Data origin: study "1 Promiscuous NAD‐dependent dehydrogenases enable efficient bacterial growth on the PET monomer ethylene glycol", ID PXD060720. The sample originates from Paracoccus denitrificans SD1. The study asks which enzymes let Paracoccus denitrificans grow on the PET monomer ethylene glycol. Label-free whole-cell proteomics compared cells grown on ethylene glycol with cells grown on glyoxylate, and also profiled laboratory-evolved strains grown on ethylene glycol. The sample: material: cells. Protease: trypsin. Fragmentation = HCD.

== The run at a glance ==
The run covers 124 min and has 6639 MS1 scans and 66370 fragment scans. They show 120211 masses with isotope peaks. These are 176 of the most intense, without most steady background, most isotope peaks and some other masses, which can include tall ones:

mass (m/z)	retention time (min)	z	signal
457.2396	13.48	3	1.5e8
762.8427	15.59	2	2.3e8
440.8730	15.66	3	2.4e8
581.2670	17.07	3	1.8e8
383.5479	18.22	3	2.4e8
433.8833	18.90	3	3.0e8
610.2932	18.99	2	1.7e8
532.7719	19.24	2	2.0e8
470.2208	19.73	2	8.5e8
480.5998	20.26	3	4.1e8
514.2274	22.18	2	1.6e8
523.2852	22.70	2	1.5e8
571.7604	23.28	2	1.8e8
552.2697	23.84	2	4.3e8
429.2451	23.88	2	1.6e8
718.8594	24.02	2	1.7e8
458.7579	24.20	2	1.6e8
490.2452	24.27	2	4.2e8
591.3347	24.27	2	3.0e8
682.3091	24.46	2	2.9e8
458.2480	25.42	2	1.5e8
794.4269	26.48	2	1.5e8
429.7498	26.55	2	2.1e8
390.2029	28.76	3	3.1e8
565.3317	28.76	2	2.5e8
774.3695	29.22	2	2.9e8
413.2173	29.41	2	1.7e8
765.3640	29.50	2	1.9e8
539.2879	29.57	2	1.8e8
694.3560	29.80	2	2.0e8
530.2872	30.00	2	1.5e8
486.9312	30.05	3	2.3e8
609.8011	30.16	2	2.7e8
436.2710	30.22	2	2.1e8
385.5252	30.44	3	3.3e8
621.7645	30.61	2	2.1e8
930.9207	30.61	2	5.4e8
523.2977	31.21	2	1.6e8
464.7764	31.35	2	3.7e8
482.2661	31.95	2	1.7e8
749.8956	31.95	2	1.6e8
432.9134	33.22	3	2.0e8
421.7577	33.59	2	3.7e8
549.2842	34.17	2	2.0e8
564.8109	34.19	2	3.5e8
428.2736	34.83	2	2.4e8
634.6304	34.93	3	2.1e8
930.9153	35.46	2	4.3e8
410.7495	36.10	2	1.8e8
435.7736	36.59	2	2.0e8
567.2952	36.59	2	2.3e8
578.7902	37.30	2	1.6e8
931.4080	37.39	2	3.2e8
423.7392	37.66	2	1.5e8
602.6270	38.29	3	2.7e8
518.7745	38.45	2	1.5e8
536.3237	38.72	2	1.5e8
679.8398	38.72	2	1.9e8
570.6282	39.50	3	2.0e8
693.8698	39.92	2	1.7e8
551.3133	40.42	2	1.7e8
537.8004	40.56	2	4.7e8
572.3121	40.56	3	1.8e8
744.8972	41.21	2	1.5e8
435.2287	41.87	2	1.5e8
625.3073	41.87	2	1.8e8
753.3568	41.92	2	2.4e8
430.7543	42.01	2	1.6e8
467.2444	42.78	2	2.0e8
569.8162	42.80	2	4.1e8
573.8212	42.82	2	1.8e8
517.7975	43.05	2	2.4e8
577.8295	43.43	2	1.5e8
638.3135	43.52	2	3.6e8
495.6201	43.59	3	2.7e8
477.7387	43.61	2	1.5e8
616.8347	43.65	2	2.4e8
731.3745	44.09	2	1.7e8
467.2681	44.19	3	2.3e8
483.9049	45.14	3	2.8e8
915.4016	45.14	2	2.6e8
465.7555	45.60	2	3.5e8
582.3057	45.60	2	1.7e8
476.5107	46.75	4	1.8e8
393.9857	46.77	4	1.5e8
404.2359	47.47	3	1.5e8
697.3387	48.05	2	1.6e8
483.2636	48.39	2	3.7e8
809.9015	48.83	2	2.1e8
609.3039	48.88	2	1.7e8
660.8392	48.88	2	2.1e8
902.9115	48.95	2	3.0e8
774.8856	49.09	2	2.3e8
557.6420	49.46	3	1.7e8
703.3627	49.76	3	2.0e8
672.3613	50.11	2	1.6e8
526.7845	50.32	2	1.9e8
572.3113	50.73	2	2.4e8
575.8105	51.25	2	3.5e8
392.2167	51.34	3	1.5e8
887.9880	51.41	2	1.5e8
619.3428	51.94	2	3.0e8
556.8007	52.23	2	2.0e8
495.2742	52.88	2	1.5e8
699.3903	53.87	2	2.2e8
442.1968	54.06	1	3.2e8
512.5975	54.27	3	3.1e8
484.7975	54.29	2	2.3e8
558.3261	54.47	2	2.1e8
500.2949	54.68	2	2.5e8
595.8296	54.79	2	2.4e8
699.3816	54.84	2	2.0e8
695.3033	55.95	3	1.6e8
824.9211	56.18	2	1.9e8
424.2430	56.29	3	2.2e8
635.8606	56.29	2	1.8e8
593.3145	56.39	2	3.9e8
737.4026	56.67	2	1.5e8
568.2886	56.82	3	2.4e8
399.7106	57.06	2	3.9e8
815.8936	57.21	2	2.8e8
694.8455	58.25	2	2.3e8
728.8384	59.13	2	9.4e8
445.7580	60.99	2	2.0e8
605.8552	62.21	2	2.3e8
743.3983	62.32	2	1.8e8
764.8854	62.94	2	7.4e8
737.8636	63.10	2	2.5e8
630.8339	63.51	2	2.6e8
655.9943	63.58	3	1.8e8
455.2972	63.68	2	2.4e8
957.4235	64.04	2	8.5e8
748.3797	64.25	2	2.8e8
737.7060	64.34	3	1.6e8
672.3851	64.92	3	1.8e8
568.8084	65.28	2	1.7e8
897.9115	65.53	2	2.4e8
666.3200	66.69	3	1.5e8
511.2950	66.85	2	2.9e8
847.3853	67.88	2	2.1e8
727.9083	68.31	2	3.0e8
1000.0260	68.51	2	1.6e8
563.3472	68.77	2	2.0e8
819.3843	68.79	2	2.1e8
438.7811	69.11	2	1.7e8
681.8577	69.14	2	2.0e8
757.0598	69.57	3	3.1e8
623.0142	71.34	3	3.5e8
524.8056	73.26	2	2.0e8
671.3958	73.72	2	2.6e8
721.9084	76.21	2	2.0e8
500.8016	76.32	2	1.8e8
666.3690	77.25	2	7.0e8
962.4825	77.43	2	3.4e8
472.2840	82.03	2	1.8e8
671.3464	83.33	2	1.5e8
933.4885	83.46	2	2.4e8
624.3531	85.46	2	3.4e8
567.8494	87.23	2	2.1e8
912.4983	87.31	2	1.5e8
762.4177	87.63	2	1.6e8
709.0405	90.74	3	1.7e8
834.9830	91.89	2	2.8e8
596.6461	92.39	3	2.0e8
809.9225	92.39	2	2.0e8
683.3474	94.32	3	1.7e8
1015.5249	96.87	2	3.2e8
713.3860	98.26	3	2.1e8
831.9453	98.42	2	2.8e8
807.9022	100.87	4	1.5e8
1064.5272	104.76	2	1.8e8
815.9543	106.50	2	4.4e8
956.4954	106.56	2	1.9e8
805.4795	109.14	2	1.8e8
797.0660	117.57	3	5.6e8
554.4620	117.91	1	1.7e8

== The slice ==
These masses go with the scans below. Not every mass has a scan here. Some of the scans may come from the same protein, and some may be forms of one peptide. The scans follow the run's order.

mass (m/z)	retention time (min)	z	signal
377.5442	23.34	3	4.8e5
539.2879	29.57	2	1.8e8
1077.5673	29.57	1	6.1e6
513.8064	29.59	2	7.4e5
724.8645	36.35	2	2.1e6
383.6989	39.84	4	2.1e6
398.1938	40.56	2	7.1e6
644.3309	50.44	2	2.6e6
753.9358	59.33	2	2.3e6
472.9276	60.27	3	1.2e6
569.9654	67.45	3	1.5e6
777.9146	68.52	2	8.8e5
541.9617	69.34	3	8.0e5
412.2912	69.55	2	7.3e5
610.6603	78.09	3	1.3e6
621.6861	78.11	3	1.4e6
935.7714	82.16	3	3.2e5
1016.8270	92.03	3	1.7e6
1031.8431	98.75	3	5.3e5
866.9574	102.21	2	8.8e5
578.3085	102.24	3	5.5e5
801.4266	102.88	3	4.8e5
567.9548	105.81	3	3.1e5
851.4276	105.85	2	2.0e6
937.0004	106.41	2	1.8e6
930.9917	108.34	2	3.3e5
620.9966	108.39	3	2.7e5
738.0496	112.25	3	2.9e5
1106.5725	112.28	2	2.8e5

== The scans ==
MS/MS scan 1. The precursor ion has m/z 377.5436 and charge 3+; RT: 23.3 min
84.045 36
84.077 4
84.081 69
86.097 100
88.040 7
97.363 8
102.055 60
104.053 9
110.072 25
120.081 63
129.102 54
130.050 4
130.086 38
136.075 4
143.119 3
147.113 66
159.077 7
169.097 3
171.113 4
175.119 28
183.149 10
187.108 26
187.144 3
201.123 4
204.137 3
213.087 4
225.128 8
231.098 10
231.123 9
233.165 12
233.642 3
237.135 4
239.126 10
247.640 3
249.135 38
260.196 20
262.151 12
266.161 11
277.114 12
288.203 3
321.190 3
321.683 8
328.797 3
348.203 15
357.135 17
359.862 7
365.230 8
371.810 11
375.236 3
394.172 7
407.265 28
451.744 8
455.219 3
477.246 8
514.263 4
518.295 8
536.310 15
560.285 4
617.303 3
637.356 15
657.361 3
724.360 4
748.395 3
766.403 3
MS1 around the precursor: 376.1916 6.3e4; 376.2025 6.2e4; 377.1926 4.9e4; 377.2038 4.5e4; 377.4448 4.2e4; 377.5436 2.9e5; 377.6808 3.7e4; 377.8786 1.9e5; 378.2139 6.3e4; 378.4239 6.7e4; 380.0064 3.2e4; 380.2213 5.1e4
Fragment ions: 84.045 -> immonium E-H2O, 84.081 -> immonium K-NH3, 86.097 -> immonium L/I, 102.055 -> immonium E, 110.072 -> immonium H, 120.081 -> immonium F, 129.102 -> y1-H2O, 130.086 -> y1-NH3, 147.113 -> y1, 204.137 -> y3²⁺, 213.087 -> internal ET-H2O, 231.098 -> internal ET, 237.135 -> internal HV, 239.126 -> b4-NH3²⁺, 247.640 -> b4²⁺, 249.135 -> b2-NH3, 260.196 -> y2, 266.161 -> b2, 348.203 -> b3-NH3, 365.230 -> b3, 407.265 -> y3, 477.246 -> b4-NH3, 518.295 -> y4-H2O, 536.310 -> y4, 637.356 -> y5, 724.360 -> b6, 748.395 -> y6-H2O, 766.403 -> y6
Hits: {"KHVETEFLK": 0.99}
Protein: Restriction endonuclease (Pden_3839, A1B8R1)

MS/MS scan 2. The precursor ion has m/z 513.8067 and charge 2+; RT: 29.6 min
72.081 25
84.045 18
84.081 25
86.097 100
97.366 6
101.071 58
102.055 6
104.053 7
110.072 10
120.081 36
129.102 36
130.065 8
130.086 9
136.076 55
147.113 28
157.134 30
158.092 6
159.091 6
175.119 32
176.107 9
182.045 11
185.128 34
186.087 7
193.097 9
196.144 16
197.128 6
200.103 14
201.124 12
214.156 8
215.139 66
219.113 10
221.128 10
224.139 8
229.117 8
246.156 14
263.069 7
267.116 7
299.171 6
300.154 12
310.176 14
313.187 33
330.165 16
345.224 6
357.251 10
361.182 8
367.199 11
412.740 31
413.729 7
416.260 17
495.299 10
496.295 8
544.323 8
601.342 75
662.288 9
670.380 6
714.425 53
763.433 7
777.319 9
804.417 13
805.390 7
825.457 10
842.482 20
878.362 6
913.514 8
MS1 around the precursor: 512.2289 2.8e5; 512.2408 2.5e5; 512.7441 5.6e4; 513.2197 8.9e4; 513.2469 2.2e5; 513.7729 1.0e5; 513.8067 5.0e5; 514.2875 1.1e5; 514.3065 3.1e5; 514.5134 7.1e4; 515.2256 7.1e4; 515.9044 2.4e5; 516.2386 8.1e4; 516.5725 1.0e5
Fragment ions: 72.081 -> immonium V, 84.045 -> immonium Q-NH3, 86.097 -> immonium L/I, 101.071 -> immonium Q, 157.134 -> a2, 158.092 -> y1-NH3, 175.119 -> y1, 185.128 -> b2, 186.087 -> internal GQ, 200.103 -> internal AQ, 246.156 -> y2, 299.171 -> internal QLG, 313.187 -> b3, 345.224 -> y3, 416.260 -> y4, 544.323 -> y5, 601.342 -> y6, 714.425 -> y7, 825.457 -> y8-NH3, 842.482 -> y8, 913.514 -> y9
Hits: {"LAQLGQAVAR": 0.99}
Protein: histidine kinase (Pden_0871, A1B0D8)

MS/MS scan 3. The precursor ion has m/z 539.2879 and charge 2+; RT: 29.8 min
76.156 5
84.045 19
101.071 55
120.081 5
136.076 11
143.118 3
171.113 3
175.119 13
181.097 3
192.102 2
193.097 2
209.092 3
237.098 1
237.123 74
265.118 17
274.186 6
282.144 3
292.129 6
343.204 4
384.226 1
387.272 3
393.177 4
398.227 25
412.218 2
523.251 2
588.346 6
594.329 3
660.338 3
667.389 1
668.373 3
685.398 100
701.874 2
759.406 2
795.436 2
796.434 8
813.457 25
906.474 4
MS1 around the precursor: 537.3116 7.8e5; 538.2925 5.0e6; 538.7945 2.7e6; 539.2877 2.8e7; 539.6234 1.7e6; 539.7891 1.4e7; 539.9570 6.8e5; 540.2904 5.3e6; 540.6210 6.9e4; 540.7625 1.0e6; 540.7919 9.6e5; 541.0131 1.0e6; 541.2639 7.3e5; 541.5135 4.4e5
Fragment ions: 84.045 -> immonium Q-NH3, 101.071 -> immonium Q, 136.076 -> immonium Y, 175.119 -> y1, 237.123 -> a2, 265.118 -> b2, 274.186 -> y2, 292.129 -> internal YQ, 343.204 -> y6²⁺, 387.272 -> y3, 393.177 -> b3, 398.227 -> y7-H2O²⁺, 412.218 -> internal PSNL, 588.346 -> y5, 667.389 -> y6-H2O, 668.373 -> y6-NH3, 685.398 -> y6, 796.434 -> y7-NH3, 813.457 -> y7
Hits: {"TYQPSNLVR": 0.99}
Protein: Large ribosomal subunit protein bL34 (rpmH, A1B0D9)

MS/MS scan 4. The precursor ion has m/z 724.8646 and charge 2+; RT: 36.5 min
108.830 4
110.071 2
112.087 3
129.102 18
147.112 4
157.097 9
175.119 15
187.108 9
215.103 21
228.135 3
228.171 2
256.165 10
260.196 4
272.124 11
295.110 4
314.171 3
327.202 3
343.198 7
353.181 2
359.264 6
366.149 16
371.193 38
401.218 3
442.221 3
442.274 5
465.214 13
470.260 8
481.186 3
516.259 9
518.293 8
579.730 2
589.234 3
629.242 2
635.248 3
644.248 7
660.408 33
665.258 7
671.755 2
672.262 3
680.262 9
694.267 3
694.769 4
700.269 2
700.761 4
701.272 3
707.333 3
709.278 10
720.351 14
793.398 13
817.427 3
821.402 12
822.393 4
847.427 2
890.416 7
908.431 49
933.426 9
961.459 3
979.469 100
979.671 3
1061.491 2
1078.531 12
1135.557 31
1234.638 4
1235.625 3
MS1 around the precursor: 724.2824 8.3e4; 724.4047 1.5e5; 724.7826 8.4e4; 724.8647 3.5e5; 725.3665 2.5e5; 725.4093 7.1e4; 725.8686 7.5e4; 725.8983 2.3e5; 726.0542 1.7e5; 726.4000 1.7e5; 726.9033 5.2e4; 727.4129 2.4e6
Fragment ions: 112.087 -> immonium R-NH3, 129.102 -> internal VG-CO, 157.097 -> internal VG, 175.119 -> y1, 187.108 -> a2, 215.103 -> b2, 228.135 -> internal GVA, 256.165 -> internal VGV, 272.124 -> internal DVG, 314.171 -> b3, 327.202 -> internal VGVA, 343.198 -> a4, 353.181 -> b4-H2O, 371.193 -> b4, 470.260 -> b5, 518.293 -> y4, 720.351 -> y6, 821.402 -> y7, 890.416 -> y8-H2O, 908.431 -> y8, 961.459 -> y9-H2O, 979.469 -> y9, 1078.531 -> y10, 1135.557 -> y11, 1234.638 -> y12
Hits: {"VDVGVASTSDTLER": 0.99}
Protein: Amino acid ABC transporter substrate-binding protein, PAAT family (Pden_4864, A1BBN0)

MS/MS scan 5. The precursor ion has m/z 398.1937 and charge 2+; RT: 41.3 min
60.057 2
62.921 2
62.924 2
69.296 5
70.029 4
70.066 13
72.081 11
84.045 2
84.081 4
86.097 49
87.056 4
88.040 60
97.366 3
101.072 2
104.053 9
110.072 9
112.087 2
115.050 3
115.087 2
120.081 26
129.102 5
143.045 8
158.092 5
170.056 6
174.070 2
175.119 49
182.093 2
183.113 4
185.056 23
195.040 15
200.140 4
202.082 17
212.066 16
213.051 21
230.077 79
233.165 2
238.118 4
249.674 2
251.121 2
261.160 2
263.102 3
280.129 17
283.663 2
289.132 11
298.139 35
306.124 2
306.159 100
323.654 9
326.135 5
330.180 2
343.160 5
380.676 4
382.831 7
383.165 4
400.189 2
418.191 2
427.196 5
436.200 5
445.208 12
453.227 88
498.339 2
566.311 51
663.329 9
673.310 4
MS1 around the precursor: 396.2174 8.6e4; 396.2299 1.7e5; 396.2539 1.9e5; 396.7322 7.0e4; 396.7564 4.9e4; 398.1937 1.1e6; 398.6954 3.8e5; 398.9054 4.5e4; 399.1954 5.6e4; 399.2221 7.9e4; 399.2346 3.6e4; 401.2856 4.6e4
Fragment ions: none
Hits: no confident match

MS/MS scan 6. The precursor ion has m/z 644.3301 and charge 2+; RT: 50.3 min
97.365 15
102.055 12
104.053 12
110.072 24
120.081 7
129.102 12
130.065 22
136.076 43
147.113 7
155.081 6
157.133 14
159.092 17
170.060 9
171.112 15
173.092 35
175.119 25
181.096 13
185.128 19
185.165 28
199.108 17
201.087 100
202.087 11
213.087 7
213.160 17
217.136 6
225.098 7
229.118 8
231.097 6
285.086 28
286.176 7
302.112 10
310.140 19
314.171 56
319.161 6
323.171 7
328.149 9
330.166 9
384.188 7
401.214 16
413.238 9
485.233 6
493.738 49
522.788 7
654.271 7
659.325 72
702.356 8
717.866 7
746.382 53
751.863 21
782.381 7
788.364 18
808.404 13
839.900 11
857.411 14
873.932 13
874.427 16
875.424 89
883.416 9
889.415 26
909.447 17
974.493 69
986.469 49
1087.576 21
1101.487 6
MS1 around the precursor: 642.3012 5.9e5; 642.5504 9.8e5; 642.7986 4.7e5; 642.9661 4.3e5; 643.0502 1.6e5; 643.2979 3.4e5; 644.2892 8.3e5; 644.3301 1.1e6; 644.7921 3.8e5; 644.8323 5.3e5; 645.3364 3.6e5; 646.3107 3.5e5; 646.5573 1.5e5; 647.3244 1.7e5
Fragment ions: 102.055 -> immonium E, 120.081 -> immonium F, 173.092 -> a2, 175.119 -> y1, 201.087 -> b2, 286.176 -> a3, 310.140 -> internal ETP-H2O, 314.171 -> b3, 323.171 -> y5²⁺, 328.149 -> internal ETP, 330.166 -> internal VET, 384.188 -> y3-NH3, 401.214 -> y3, 413.238 -> b4, 746.382 -> y6, 857.411 -> y7-H2O, 875.424 -> y7, 974.493 -> y8, 1087.576 -> y9
Hits: {"AEIVETPFPER": 0.99}
Protein: Amino acid ABC transporter substrate-binding protein, PAAT family (Pden_4864, A1BBN0)
Apparently also in the isolation window: WDPTEPSNWR (2+), giving 302.112 -> b2, 659.325 -> y5, 788.364 -> y6, 889.415 -> y7, 986.469 -> y8, 1101.487 -> y9

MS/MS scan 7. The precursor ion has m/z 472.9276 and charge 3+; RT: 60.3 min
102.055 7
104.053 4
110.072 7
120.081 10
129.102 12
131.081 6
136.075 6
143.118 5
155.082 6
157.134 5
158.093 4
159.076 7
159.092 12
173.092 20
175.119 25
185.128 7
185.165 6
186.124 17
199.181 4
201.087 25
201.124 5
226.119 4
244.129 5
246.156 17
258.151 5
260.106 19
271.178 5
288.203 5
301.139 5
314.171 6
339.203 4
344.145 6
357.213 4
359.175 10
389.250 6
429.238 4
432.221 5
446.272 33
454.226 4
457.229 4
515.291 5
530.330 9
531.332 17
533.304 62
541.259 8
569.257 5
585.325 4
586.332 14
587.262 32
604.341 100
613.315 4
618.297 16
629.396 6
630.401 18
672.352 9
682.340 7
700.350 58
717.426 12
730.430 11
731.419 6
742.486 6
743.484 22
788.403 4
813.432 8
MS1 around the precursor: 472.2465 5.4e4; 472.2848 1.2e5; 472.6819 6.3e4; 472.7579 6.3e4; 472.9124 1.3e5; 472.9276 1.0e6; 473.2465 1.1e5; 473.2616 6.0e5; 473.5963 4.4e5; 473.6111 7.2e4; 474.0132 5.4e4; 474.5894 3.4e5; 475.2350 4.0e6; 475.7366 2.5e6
Fragment ions: 131.081 -> internal AS-CO, 157.134 -> internal IA-CO, 158.093 -> y1-NH3, 159.076 -> internal AS, 175.119 -> y1, 185.128 -> internal IA, 186.124 -> y3-H2O²⁺, 226.119 -> b2-H2O, 244.129 -> b2, 258.151 -> y5-H2O²⁺, 271.178 -> y2-NH3, 288.203 -> y2, 339.203 -> b3-H2O, 344.145 -> internal LDD, 357.213 -> b3, 389.250 -> y3, 446.272 -> y4, 454.226 -> b4-H2O, 457.229 -> internal LDDI, 515.291 -> y5-H2O, 533.304 -> y5, 569.257 -> b5-H2O, 586.332 -> y6-H2O, 587.262 -> b5, 604.341 -> y6, 613.315 -> b12-NH3²⁺, 672.352 -> a6, 682.340 -> b6-H2O, 700.350 -> b6, 717.426 -> y7, 813.432 -> b7
Hits: {"DKLDDIIASGTLR": 0.99}
Protein: Amino acid ABC transporter substrate-binding protein, PAAT family (Pden_4864, A1BBN0)

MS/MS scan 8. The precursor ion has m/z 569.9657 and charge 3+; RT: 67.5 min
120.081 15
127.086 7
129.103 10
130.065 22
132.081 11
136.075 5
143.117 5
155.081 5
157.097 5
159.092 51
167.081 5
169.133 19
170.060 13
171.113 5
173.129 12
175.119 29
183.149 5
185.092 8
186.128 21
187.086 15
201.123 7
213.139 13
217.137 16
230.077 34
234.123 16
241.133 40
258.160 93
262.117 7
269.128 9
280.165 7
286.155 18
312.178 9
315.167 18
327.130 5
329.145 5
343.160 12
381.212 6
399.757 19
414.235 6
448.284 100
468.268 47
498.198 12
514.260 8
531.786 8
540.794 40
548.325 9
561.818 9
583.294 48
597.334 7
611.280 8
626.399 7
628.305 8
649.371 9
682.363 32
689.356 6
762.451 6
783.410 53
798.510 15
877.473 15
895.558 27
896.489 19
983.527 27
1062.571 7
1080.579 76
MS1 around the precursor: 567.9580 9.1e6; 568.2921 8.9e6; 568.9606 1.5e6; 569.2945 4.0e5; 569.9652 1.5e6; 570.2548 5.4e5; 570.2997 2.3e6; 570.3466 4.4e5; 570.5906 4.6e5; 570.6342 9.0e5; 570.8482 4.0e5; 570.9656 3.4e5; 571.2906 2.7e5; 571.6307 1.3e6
Fragment ions: 129.103 -> internal VG-CO, 157.097 -> internal VG, 159.092 -> immonium W, 167.081 -> internal PS-H2O, 173.129 -> internal SL-CO, 175.119 -> y1, 185.092 -> internal PS, 201.123 -> internal SL, 230.077 -> internal GGD, 258.160 -> a2, 286.155 -> b2, 312.178 -> y2, 329.145 -> internal VGGD, 343.160 -> internal GGDL, 468.268 -> y4, 531.786 -> y10-H2O²⁺, 540.794 -> y10²⁺, 583.294 -> y5, 597.334 -> y11²⁺, 628.305 -> b6, 682.363 -> y6, 783.410 -> y7, 896.489 -> y8, 983.527 -> y9, 1062.571 -> y10-H2O, 1080.579 -> y10
Hits: {"WVGGDLPSLTVDGVHR": 0.99}
Protein: Amino acid ABC transporter substrate-binding protein, PAAT family (Pden_4864, A1BBN0)

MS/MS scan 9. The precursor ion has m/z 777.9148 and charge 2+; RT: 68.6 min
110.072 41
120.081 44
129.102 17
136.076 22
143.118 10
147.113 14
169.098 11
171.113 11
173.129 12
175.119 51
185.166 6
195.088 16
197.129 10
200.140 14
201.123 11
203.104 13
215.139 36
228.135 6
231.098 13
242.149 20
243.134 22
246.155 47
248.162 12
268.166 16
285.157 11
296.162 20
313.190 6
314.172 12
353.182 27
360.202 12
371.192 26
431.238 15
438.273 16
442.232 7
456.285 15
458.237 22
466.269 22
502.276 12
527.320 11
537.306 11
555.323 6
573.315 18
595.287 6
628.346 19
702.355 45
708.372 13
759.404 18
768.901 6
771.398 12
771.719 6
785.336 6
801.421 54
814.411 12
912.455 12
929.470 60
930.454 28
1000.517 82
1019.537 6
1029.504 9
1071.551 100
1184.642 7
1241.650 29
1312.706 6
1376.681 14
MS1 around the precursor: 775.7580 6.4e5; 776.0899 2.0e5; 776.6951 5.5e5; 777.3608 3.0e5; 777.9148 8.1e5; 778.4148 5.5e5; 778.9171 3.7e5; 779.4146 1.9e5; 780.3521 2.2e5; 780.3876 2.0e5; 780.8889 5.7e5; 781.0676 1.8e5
Fragment ions: 143.118 -> internal GL-CO, 171.113 -> internal GL, 175.119 -> y1, 200.140 -> internal QV-CO, 215.139 -> a2, 228.135 -> internal QV, 242.149 -> internal LAG, 243.134 -> b2, 296.162 -> b3-H2O, 313.190 -> internal AGLA, 314.172 -> b3, 353.182 -> b4-H2O, 360.202 -> y3, 371.192 -> b4, 431.238 -> y4, 466.269 -> b5-H2O, 502.276 -> y5, 527.320 -> a6, 537.306 -> b6-H2O, 555.323 -> b6, 573.315 -> y6, 702.355 -> y7, 768.901 -> prec-H2O²⁺, 801.421 -> y8, 912.455 -> y9-NH3, 929.470 -> y9, 1000.517 -> y10, 1071.551 -> y11, 1184.642 -> y12, 1241.650 -> y13, 1312.706 -> y14
Hits: {"ELAGLAAQVEAAAGQR": 0.99}
Protein: histidine kinase (Pden_0871, A1B0D8)

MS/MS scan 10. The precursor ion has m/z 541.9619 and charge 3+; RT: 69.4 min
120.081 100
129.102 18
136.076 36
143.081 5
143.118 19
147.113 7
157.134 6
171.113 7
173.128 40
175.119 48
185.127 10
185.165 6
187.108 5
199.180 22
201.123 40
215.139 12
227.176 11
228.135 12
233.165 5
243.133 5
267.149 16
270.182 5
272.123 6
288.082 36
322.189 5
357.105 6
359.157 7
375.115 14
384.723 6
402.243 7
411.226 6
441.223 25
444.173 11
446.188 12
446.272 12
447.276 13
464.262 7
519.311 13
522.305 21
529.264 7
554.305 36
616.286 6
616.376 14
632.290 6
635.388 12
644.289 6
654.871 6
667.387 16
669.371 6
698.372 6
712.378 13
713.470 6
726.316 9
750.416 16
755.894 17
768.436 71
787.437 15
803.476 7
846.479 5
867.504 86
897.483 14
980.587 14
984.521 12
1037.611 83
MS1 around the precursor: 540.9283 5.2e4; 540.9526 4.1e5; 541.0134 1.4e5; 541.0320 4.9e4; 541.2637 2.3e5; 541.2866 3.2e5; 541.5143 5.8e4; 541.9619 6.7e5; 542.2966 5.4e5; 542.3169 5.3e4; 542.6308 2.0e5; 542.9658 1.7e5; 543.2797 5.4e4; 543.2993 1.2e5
Fragment ions: 143.118 -> internal GI-CO, 171.113 -> internal GI, 173.128 -> a2, 175.119 -> y1, 199.180 -> internal IL-CO, 201.123 -> b2, 215.139 -> internal TI, 227.176 -> internal IL, 270.182 -> internal VGI, 272.123 -> internal GDV, 288.082 -> internal N[+0.9840]GD, 375.115 -> internal SN[+0.9840]GD, 384.723 -> y6²⁺, 441.223 -> y3, 519.311 -> y9²⁺, 554.305 -> y4, 644.289 -> b7, 654.871 -> y12²⁺, 667.387 -> y5, 712.378 -> y13²⁺, 755.894 -> y14²⁺, 768.436 -> y6, 867.504 -> y7, 980.587 -> y8, 1037.611 -> y9
Hits: {"LSN[+0.9840]GDVGIVTILHER": 0.98}
Protein: Plasmid stabilization system (Pden_3065, A1B6K2)

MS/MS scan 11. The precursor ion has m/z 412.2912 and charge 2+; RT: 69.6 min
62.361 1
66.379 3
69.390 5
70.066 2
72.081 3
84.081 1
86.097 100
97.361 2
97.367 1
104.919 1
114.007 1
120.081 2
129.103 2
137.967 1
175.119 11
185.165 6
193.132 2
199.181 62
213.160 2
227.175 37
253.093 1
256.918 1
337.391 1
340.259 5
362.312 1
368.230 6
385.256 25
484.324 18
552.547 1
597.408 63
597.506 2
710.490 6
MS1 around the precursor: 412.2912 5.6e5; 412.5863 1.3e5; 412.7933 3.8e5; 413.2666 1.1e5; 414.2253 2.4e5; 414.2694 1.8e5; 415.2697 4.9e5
Fragment ions: 70.066 -> immonium P, 72.081 -> immonium V, 86.097 -> immonium L/I, 175.119 -> y1, 185.165 -> internal LV-CO, 199.181 -> a2, 213.160 -> internal LV, 227.175 -> b2, 340.259 -> b3, 368.230 -> y3-NH3, 385.256 -> y3, 484.324 -> y4, 597.408 -> y5, 710.490 -> y6
Hits: {"LLLVPIR": 0.99}
Protein: histidine kinase (Pden_0871, A1B0D8)

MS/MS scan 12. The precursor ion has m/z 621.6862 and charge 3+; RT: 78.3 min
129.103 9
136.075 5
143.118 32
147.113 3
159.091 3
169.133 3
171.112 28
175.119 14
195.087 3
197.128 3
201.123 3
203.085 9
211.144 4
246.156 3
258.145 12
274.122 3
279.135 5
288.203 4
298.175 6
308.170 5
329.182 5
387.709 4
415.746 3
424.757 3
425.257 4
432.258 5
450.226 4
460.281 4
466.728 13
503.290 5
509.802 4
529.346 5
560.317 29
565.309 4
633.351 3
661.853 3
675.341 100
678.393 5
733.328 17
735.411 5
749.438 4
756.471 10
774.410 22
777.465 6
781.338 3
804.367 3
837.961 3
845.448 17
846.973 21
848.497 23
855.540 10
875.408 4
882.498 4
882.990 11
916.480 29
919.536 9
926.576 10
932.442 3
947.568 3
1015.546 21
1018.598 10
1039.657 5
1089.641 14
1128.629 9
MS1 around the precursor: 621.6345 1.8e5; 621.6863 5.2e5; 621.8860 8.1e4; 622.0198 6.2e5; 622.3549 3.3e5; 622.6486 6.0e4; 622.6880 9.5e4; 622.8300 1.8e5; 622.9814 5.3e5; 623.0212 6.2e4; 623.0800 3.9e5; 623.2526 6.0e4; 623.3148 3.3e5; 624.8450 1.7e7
Fragment ions: none
Hits: unidentified

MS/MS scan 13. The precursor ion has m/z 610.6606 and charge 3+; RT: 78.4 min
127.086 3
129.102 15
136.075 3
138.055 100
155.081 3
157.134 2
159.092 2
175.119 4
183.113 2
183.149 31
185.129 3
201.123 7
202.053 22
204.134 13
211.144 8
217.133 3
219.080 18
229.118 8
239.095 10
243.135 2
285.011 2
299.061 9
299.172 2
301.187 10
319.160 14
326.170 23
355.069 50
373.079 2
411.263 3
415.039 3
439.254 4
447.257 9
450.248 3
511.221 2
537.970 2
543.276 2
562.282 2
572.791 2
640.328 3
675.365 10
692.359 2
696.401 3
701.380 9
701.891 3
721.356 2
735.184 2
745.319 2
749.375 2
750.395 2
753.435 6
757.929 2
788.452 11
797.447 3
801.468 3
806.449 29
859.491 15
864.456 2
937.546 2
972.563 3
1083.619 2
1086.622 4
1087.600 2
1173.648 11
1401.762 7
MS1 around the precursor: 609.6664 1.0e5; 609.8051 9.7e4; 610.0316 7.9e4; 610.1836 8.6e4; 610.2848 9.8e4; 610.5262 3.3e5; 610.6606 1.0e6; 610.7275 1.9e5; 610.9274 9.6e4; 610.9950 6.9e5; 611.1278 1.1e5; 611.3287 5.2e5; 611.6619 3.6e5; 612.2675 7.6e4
Fragment ions: none
Hits: none found

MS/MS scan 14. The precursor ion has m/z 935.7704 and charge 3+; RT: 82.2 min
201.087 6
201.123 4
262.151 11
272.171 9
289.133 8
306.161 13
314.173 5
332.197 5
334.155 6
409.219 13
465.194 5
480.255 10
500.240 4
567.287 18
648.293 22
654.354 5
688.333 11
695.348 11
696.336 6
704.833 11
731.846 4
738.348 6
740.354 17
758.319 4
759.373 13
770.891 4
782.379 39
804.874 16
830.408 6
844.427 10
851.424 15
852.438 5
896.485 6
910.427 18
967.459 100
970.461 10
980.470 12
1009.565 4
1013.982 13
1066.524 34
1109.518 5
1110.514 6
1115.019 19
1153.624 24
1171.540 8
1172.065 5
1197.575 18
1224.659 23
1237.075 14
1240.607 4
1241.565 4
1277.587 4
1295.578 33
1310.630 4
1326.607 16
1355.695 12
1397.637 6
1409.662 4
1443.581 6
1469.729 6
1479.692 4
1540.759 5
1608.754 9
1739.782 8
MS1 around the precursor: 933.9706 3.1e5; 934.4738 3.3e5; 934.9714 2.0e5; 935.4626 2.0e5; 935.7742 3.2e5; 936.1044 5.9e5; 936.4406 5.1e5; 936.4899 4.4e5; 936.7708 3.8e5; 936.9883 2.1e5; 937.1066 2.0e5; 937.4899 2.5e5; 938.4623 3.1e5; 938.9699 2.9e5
Fragment ions: 201.087 -> internal AE, 262.151 -> y2, 314.173 -> internal ELA, 409.219 -> y3, 480.255 -> y4, 567.287 -> y5, 648.293 -> b11²⁺, 695.348 -> y6, 704.833 -> b12²⁺, 731.846 -> b13-NH3²⁺, 738.348 -> b6, 740.354 -> b13²⁺, 782.379 -> y7, 804.874 -> b14²⁺, 851.424 -> b7, 910.427 -> y8, 967.459 -> y9, 980.470 -> b8, 1066.524 -> y10, 1109.518 -> b9, 1110.514 -> b9+i, 1197.575 -> y11, 1295.578 -> b11, 1326.607 -> y12, 1397.637 -> y13, 1479.692 -> b13, 1608.754 -> b14, 1739.782 -> b15
Hits: {"EHLTEQIEEGELAEMVGQSQSAFSR": 0.99}
Protein: Transcriptional regulator, AraC family (Pden_2161, A1B409)
Apparently also in the isolation window: ALFANMAGSLIEHEQIK (2+), giving 332.197 -> b3, 654.354 -> y5, 896.485 -> y7, 1009.565 -> y8, 1153.624 -> y10, 1224.659 -> y11, 1355.695 -> y12

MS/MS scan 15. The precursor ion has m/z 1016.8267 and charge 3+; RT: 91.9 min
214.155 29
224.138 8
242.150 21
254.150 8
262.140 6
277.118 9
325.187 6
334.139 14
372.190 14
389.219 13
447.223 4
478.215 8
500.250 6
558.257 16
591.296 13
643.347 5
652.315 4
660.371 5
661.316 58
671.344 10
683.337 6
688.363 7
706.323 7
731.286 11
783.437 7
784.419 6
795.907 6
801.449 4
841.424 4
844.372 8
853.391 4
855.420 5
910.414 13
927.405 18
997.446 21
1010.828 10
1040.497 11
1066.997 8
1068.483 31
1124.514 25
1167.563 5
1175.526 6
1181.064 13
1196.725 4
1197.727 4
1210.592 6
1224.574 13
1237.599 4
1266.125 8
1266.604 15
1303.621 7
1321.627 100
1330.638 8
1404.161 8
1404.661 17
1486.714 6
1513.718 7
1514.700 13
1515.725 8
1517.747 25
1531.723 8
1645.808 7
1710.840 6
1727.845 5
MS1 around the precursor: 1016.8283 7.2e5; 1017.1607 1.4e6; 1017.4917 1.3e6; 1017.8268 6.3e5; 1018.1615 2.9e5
Fragment ions: none
Hits: unidentified

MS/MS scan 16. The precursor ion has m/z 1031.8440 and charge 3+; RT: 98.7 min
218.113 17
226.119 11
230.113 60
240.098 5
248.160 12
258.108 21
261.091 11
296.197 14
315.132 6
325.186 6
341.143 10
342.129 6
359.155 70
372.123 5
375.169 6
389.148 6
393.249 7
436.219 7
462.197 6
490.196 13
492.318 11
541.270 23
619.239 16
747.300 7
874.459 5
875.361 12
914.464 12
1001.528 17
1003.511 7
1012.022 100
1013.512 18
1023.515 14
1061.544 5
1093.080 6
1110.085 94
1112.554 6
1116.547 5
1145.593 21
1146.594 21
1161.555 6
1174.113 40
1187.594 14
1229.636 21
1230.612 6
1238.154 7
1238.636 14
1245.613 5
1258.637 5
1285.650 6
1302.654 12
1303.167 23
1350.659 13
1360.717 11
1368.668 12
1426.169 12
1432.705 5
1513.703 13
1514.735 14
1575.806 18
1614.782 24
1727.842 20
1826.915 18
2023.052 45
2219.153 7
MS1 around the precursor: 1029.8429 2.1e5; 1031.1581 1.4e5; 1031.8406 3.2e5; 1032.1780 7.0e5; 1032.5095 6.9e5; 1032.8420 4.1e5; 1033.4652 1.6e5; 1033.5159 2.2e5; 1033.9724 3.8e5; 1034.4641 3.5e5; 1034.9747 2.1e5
Fragment ions: none
Hits: no confident match

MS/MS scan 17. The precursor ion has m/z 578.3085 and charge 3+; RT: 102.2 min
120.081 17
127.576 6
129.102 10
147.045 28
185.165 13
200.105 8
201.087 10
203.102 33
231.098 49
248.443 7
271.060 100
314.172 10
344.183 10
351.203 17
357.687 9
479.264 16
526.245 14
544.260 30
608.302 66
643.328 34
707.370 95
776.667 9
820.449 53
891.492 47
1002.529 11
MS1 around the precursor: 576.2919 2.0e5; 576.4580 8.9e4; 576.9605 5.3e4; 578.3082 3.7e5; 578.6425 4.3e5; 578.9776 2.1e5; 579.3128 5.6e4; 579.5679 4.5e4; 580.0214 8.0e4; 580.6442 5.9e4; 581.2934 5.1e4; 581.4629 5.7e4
Fragment ions: 120.081 -> immonium F, 129.102 -> y1-H2O, 201.087 -> internal AE, 203.102 -> a2, 231.098 -> b2, 314.172 -> internal EIA, 344.183 -> b3, 351.203 -> y3, 479.264 -> y4, 526.245 -> b5-H2O, 544.260 -> b5, 608.302 -> y5, 643.328 -> b6, 707.370 -> y6, 820.449 -> y7, 891.492 -> y8, 1002.529 -> y9-NH3
Hits: {"TEIAEVAQALVEQGFK": 0.99}
Protein: Short-chain dehydrogenase/reductase SDR (Pden_3580, A1B804)

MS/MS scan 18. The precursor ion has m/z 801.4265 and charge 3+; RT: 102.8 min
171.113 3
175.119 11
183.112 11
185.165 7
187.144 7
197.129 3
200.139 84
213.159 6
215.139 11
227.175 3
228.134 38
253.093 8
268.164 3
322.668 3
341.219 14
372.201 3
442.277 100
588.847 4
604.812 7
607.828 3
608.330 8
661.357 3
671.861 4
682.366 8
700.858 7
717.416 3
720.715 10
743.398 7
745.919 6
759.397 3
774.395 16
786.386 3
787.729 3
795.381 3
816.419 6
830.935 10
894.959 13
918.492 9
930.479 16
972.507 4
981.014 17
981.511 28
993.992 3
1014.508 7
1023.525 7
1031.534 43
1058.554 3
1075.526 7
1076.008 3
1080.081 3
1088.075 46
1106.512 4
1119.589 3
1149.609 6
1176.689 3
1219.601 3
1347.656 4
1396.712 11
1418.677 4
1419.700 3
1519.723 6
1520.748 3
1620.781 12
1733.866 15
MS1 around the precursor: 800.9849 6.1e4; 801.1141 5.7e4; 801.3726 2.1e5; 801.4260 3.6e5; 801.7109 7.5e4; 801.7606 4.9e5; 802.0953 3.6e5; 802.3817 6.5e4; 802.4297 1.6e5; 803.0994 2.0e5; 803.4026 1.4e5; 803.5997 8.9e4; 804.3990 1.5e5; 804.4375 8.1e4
Fragment ions: 171.113 -> internal AV, 175.119 -> y1, 187.144 -> internal LT-CO, 197.129 -> internal LT-H2O, 200.139 -> a2, 215.139 -> internal LT, 227.175 -> internal IL, 228.134 -> b2, 268.164 -> internal PAV, 341.219 -> b3, 442.277 -> y4, 607.828 -> y11²⁺, 700.858 -> y13²⁺, 774.395 -> y14²⁺, 816.419 -> y8, 830.935 -> y15²⁺, 894.959 -> y16²⁺, 930.479 -> y17²⁺, 1031.534 -> y19²⁺, 1058.554 -> y10, 1088.075 -> y20²⁺
Hits: {"NILTTAQIFADRLETSADPAVR": 0.99}
Protein: histidine kinase (Pden_0871, A1B0D8)

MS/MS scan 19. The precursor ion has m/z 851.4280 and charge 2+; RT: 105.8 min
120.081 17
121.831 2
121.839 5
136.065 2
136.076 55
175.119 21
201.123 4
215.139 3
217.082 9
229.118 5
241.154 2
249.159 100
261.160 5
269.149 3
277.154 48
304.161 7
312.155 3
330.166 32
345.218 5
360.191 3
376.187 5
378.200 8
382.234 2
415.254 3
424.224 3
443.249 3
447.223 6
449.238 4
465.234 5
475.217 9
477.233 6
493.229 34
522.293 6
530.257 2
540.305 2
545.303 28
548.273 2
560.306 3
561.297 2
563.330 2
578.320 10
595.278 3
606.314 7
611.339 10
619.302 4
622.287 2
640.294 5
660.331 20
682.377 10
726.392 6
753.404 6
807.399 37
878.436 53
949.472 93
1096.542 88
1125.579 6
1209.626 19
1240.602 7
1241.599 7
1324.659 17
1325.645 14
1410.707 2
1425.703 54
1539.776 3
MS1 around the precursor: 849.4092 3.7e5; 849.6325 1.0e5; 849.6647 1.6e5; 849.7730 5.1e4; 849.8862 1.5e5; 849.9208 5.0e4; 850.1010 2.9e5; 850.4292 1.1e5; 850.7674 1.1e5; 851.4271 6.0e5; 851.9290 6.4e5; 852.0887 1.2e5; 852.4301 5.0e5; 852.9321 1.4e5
Fragment ions: 120.081 -> immonium F, 136.076 -> immonium Y, 175.119 -> y1, 201.123 -> internal DL-CO, 215.139 -> internal IT, 217.082 -> internal TD, 229.118 -> internal DL, 249.159 -> a2, 261.160 -> internal LF, 277.154 -> b2, 304.161 -> y2, 312.155 -> internal ITD-H2O, 330.166 -> internal ITD, 360.191 -> b3-H2O, 376.187 -> internal DLF, 378.200 -> b3, 443.249 -> internal ITDL, 447.223 -> internal DLFA, 465.234 -> a4, 475.217 -> b4-H2O, 477.233 -> internal TDLF, 493.229 -> b4, 545.303 -> y4, 578.320 -> a5, 606.314 -> b5, 660.331 -> y5, 807.399 -> y6, 878.436 -> y7, 949.472 -> y8, 1096.542 -> y9, 1209.626 -> y10, 1324.659 -> y11, 1425.703 -> y12
Hits: {"YITDLFAAFDQIER": 0.99}
Protein: Plasmid stabilization system (Pden_3065, A1B6K2)

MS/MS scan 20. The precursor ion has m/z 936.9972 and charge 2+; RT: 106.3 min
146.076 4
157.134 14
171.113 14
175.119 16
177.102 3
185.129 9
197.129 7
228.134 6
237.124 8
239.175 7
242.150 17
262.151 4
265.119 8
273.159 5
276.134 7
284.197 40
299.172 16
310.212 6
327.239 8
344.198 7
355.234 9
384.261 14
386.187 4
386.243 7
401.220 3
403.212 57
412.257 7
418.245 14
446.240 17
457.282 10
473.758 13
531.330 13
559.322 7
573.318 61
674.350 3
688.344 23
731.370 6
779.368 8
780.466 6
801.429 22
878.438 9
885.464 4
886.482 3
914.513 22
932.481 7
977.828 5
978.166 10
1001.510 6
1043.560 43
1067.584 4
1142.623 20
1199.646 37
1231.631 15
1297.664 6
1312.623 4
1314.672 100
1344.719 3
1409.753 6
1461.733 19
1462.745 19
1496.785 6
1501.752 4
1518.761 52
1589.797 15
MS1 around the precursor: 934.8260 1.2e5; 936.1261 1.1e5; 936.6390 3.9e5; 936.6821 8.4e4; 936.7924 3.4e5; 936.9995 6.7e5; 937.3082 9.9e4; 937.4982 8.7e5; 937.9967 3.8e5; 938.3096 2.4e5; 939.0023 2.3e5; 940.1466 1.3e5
Fragment ions: none
Hits: no peptide assigned
A peptide near this m/z would explain some peaks: LGLAGFNGVELLDGLPMR (2+), giving 171.113 -> b2, 175.119 -> y1, 284.197 -> b3, 355.234 -> b4, 403.212 -> y3, 412.257 -> b5, 559.322 -> b6, 573.318 -> y5, 688.344 -> y6, 801.429 -> y7, 914.513 -> y8, 1043.560 -> y9, 1142.623 -> y10, 1199.646 -> y11

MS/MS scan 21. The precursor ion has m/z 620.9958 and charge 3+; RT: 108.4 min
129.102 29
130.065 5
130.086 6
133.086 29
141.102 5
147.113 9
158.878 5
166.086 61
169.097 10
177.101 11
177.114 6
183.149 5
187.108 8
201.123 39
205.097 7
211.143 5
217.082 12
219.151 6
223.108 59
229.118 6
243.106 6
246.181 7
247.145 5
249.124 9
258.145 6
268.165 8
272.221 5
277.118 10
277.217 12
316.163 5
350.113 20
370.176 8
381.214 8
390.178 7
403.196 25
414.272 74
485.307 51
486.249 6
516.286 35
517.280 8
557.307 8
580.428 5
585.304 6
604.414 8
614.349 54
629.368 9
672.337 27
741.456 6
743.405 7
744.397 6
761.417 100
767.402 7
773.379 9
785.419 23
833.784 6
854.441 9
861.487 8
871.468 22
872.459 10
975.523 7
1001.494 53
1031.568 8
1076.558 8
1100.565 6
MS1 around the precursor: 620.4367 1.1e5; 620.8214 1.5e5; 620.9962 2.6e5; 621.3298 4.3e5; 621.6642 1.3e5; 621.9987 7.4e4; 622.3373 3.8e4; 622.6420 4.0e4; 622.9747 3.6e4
Fragment ions: 129.102 -> y1-H2O, 130.086 -> y1-NH3, 141.102 -> internal AP-CO, 147.113 -> y1, 169.097 -> internal AP, 201.123 -> a2, 217.082 -> internal TD, 219.151 -> internal VF-CO, 229.118 -> b2, 246.181 -> y2, 247.145 -> internal VF, 249.124 -> internal FE-CO, 258.145 -> internal KE, 268.165 -> internal PAV, 277.118 -> internal FE, 381.214 -> y7²⁺, 414.272 -> y4, 485.307 -> y5, 486.249 -> b4, 557.307 -> internal LKEW, 614.349 -> y6, 672.337 -> b5, 743.405 -> y7-H2O, 744.397 -> y7-NH3, 761.417 -> y7, 767.402 -> b6-H2O, 785.419 -> b6, 975.523 -> y9, 1001.494 -> b8, 1076.558 -> y10, 1100.565 -> b9
Hits: {"DLKEWLTDVFEAPAVK": 0.99}
Protein: Restriction endonuclease (Pden_3839, A1B8R1)

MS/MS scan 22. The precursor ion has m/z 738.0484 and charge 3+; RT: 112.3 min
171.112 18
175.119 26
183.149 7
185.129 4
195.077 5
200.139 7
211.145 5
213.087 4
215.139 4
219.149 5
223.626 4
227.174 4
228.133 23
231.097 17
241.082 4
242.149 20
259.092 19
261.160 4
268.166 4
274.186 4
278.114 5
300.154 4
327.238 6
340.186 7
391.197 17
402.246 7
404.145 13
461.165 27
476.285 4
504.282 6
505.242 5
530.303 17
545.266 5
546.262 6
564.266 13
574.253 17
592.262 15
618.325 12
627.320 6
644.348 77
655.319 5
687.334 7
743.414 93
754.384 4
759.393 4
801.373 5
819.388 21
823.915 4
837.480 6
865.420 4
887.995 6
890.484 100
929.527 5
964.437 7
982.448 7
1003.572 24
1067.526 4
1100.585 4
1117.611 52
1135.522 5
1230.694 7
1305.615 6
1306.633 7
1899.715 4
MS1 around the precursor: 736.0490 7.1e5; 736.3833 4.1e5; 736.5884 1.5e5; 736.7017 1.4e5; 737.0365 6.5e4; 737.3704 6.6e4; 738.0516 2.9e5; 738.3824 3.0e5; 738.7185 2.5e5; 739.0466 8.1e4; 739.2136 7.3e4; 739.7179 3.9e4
Fragment ions: 171.112 -> internal GL, 175.119 -> y1, 200.139 -> internal IN-CO, 227.174 -> internal LI, 228.133 -> internal IN, 231.097 -> a2, 241.082 -> b2-H2O, 259.092 -> b2, 261.160 -> internal LF, 274.186 -> y2, 278.114 -> internal NY, 391.197 -> internal INY, 402.246 -> y3, 404.145 -> b3-H2O, 461.165 -> b4-H2O, 504.282 -> internal LINY, 505.242 -> internal NYLN, 530.303 -> y4, 564.266 -> a5, 574.253 -> b5-H2O, 592.262 -> b5, 627.320 -> y5-NH3, 644.348 -> y5, 687.334 -> b6-H2O, 743.414 -> y6, 801.373 -> b7-H2O, 819.388 -> b7, 890.484 -> y7, 964.437 -> b8-H2O, 982.448 -> b8, 1003.572 -> y8, 1100.585 -> y9-NH3, 1117.611 -> y9, 1230.694 -> y10
Hits: {"EEYGLINYLNLFVNQQVR": 0.99}
Protein: Amino acid ABC transporter substrate-binding protein, PAAT family (Pden_4864, A1BBN0)

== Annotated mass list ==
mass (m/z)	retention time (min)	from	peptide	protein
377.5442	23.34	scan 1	KHVETEFLK	Restriction endonuclease (A1B8R1)
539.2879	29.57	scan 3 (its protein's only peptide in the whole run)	TYQPSNLVR	rpmH (rests on one peptide)
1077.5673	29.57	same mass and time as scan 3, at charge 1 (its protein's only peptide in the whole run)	TYQPSNLVR	rpmH (rests on one peptide)
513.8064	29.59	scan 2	LAQLGQAVAR	histidine kinase (A1B0D8)
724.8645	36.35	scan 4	VDVGVASTSDTLER	Amino acid ABC transporter substrate-binding protein, PAAT family (A1BBN0)
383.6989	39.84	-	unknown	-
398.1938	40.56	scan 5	unknown	-
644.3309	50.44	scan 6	AEIVETPFPER	Amino acid ABC transporter substrate-binding protein, PAAT family (A1BBN0)
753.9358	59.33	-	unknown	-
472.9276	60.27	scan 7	DKLDDIIASGTLR	Amino acid ABC transporter substrate-binding protein, PAAT family (A1BBN0)
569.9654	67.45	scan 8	WVGGDLPSLTVDGVHR	Amino acid ABC transporter substrate-binding protein, PAAT family (A1BBN0)
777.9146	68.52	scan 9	ELAGLAAQVEAAAGQR	histidine kinase (A1B0D8)
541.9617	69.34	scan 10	LSN[+0.9840]GDVGIVTILHER	Plasmid stabilization system (A1B6K2)
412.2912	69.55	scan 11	LLLVPIR	histidine kinase (A1B0D8)
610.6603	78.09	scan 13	unknown	-
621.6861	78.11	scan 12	unknown	-
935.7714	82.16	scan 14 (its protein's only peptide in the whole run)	EHLTEQIEEGELAEMVGQSQSAFSR	Transcriptional regulator, AraC family (A1B409) (rests on one peptide)
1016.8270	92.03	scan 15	unknown	-
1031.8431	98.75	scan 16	unknown	-
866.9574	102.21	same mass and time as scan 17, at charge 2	TEIAEVAQALVEQGFK	Short-chain dehydrogenase/reductase SDR (A1B804)
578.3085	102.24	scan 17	TEIAEVAQALVEQGFK	Short-chain dehydrogenase/reductase SDR (A1B804)
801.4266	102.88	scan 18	NILTTAQIFADRLETSADPAVR	histidine kinase (A1B0D8)
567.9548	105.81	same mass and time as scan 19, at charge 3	YITDLFAAFDQIER	Plasmid stabilization system (A1B6K2)
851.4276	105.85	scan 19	YITDLFAAFDQIER	Plasmid stabilization system (A1B6K2)
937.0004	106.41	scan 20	unknown	-
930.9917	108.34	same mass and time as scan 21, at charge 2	DLKEWLTDVFEAPAVK	Restriction endonuclease (A1B8R1)
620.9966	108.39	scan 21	DLKEWLTDVFEAPAVK	Restriction endonuclease (A1B8R1)
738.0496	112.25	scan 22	EEYGLINYLNLFVNQQVR	Amino acid ABC transporter substrate-binding protein, PAAT family (A1BBN0)
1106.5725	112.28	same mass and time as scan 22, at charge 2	EEYGLINYLNLFVNQQVR	Amino acid ABC transporter substrate-binding protein, PAAT family (A1BBN0)

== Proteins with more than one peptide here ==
- Scans 1 and 21: 2 peptides of Restriction endonuclease (Pden_3839, A1B8R1). These scans cover residues 23-38 and 49-57 of its 156 residues.
- Scans 2, 9, 11 and 18: 4 peptides of histidine kinase (Pden_0871, A1B0D8). These scans cover residues 182-188, 241-250, 257-278 and 463-478 of its 478 residues.
- Scans 4, 6, 7, 8 and 22: 5 peptides of Amino acid ABC transporter substrate-binding protein, PAAT family (Pden_4864, A1BBN0). These scans cover residues 23-35, 73-83, 92-105, 225-242 and 253-268 of its 268 residues.
- Scans 10 and 19: 2 peptides of Plasmid stabilization system (Pden_3065, A1B6K2). These scans cover residues 32-45 and 76-90 of its 103 residues.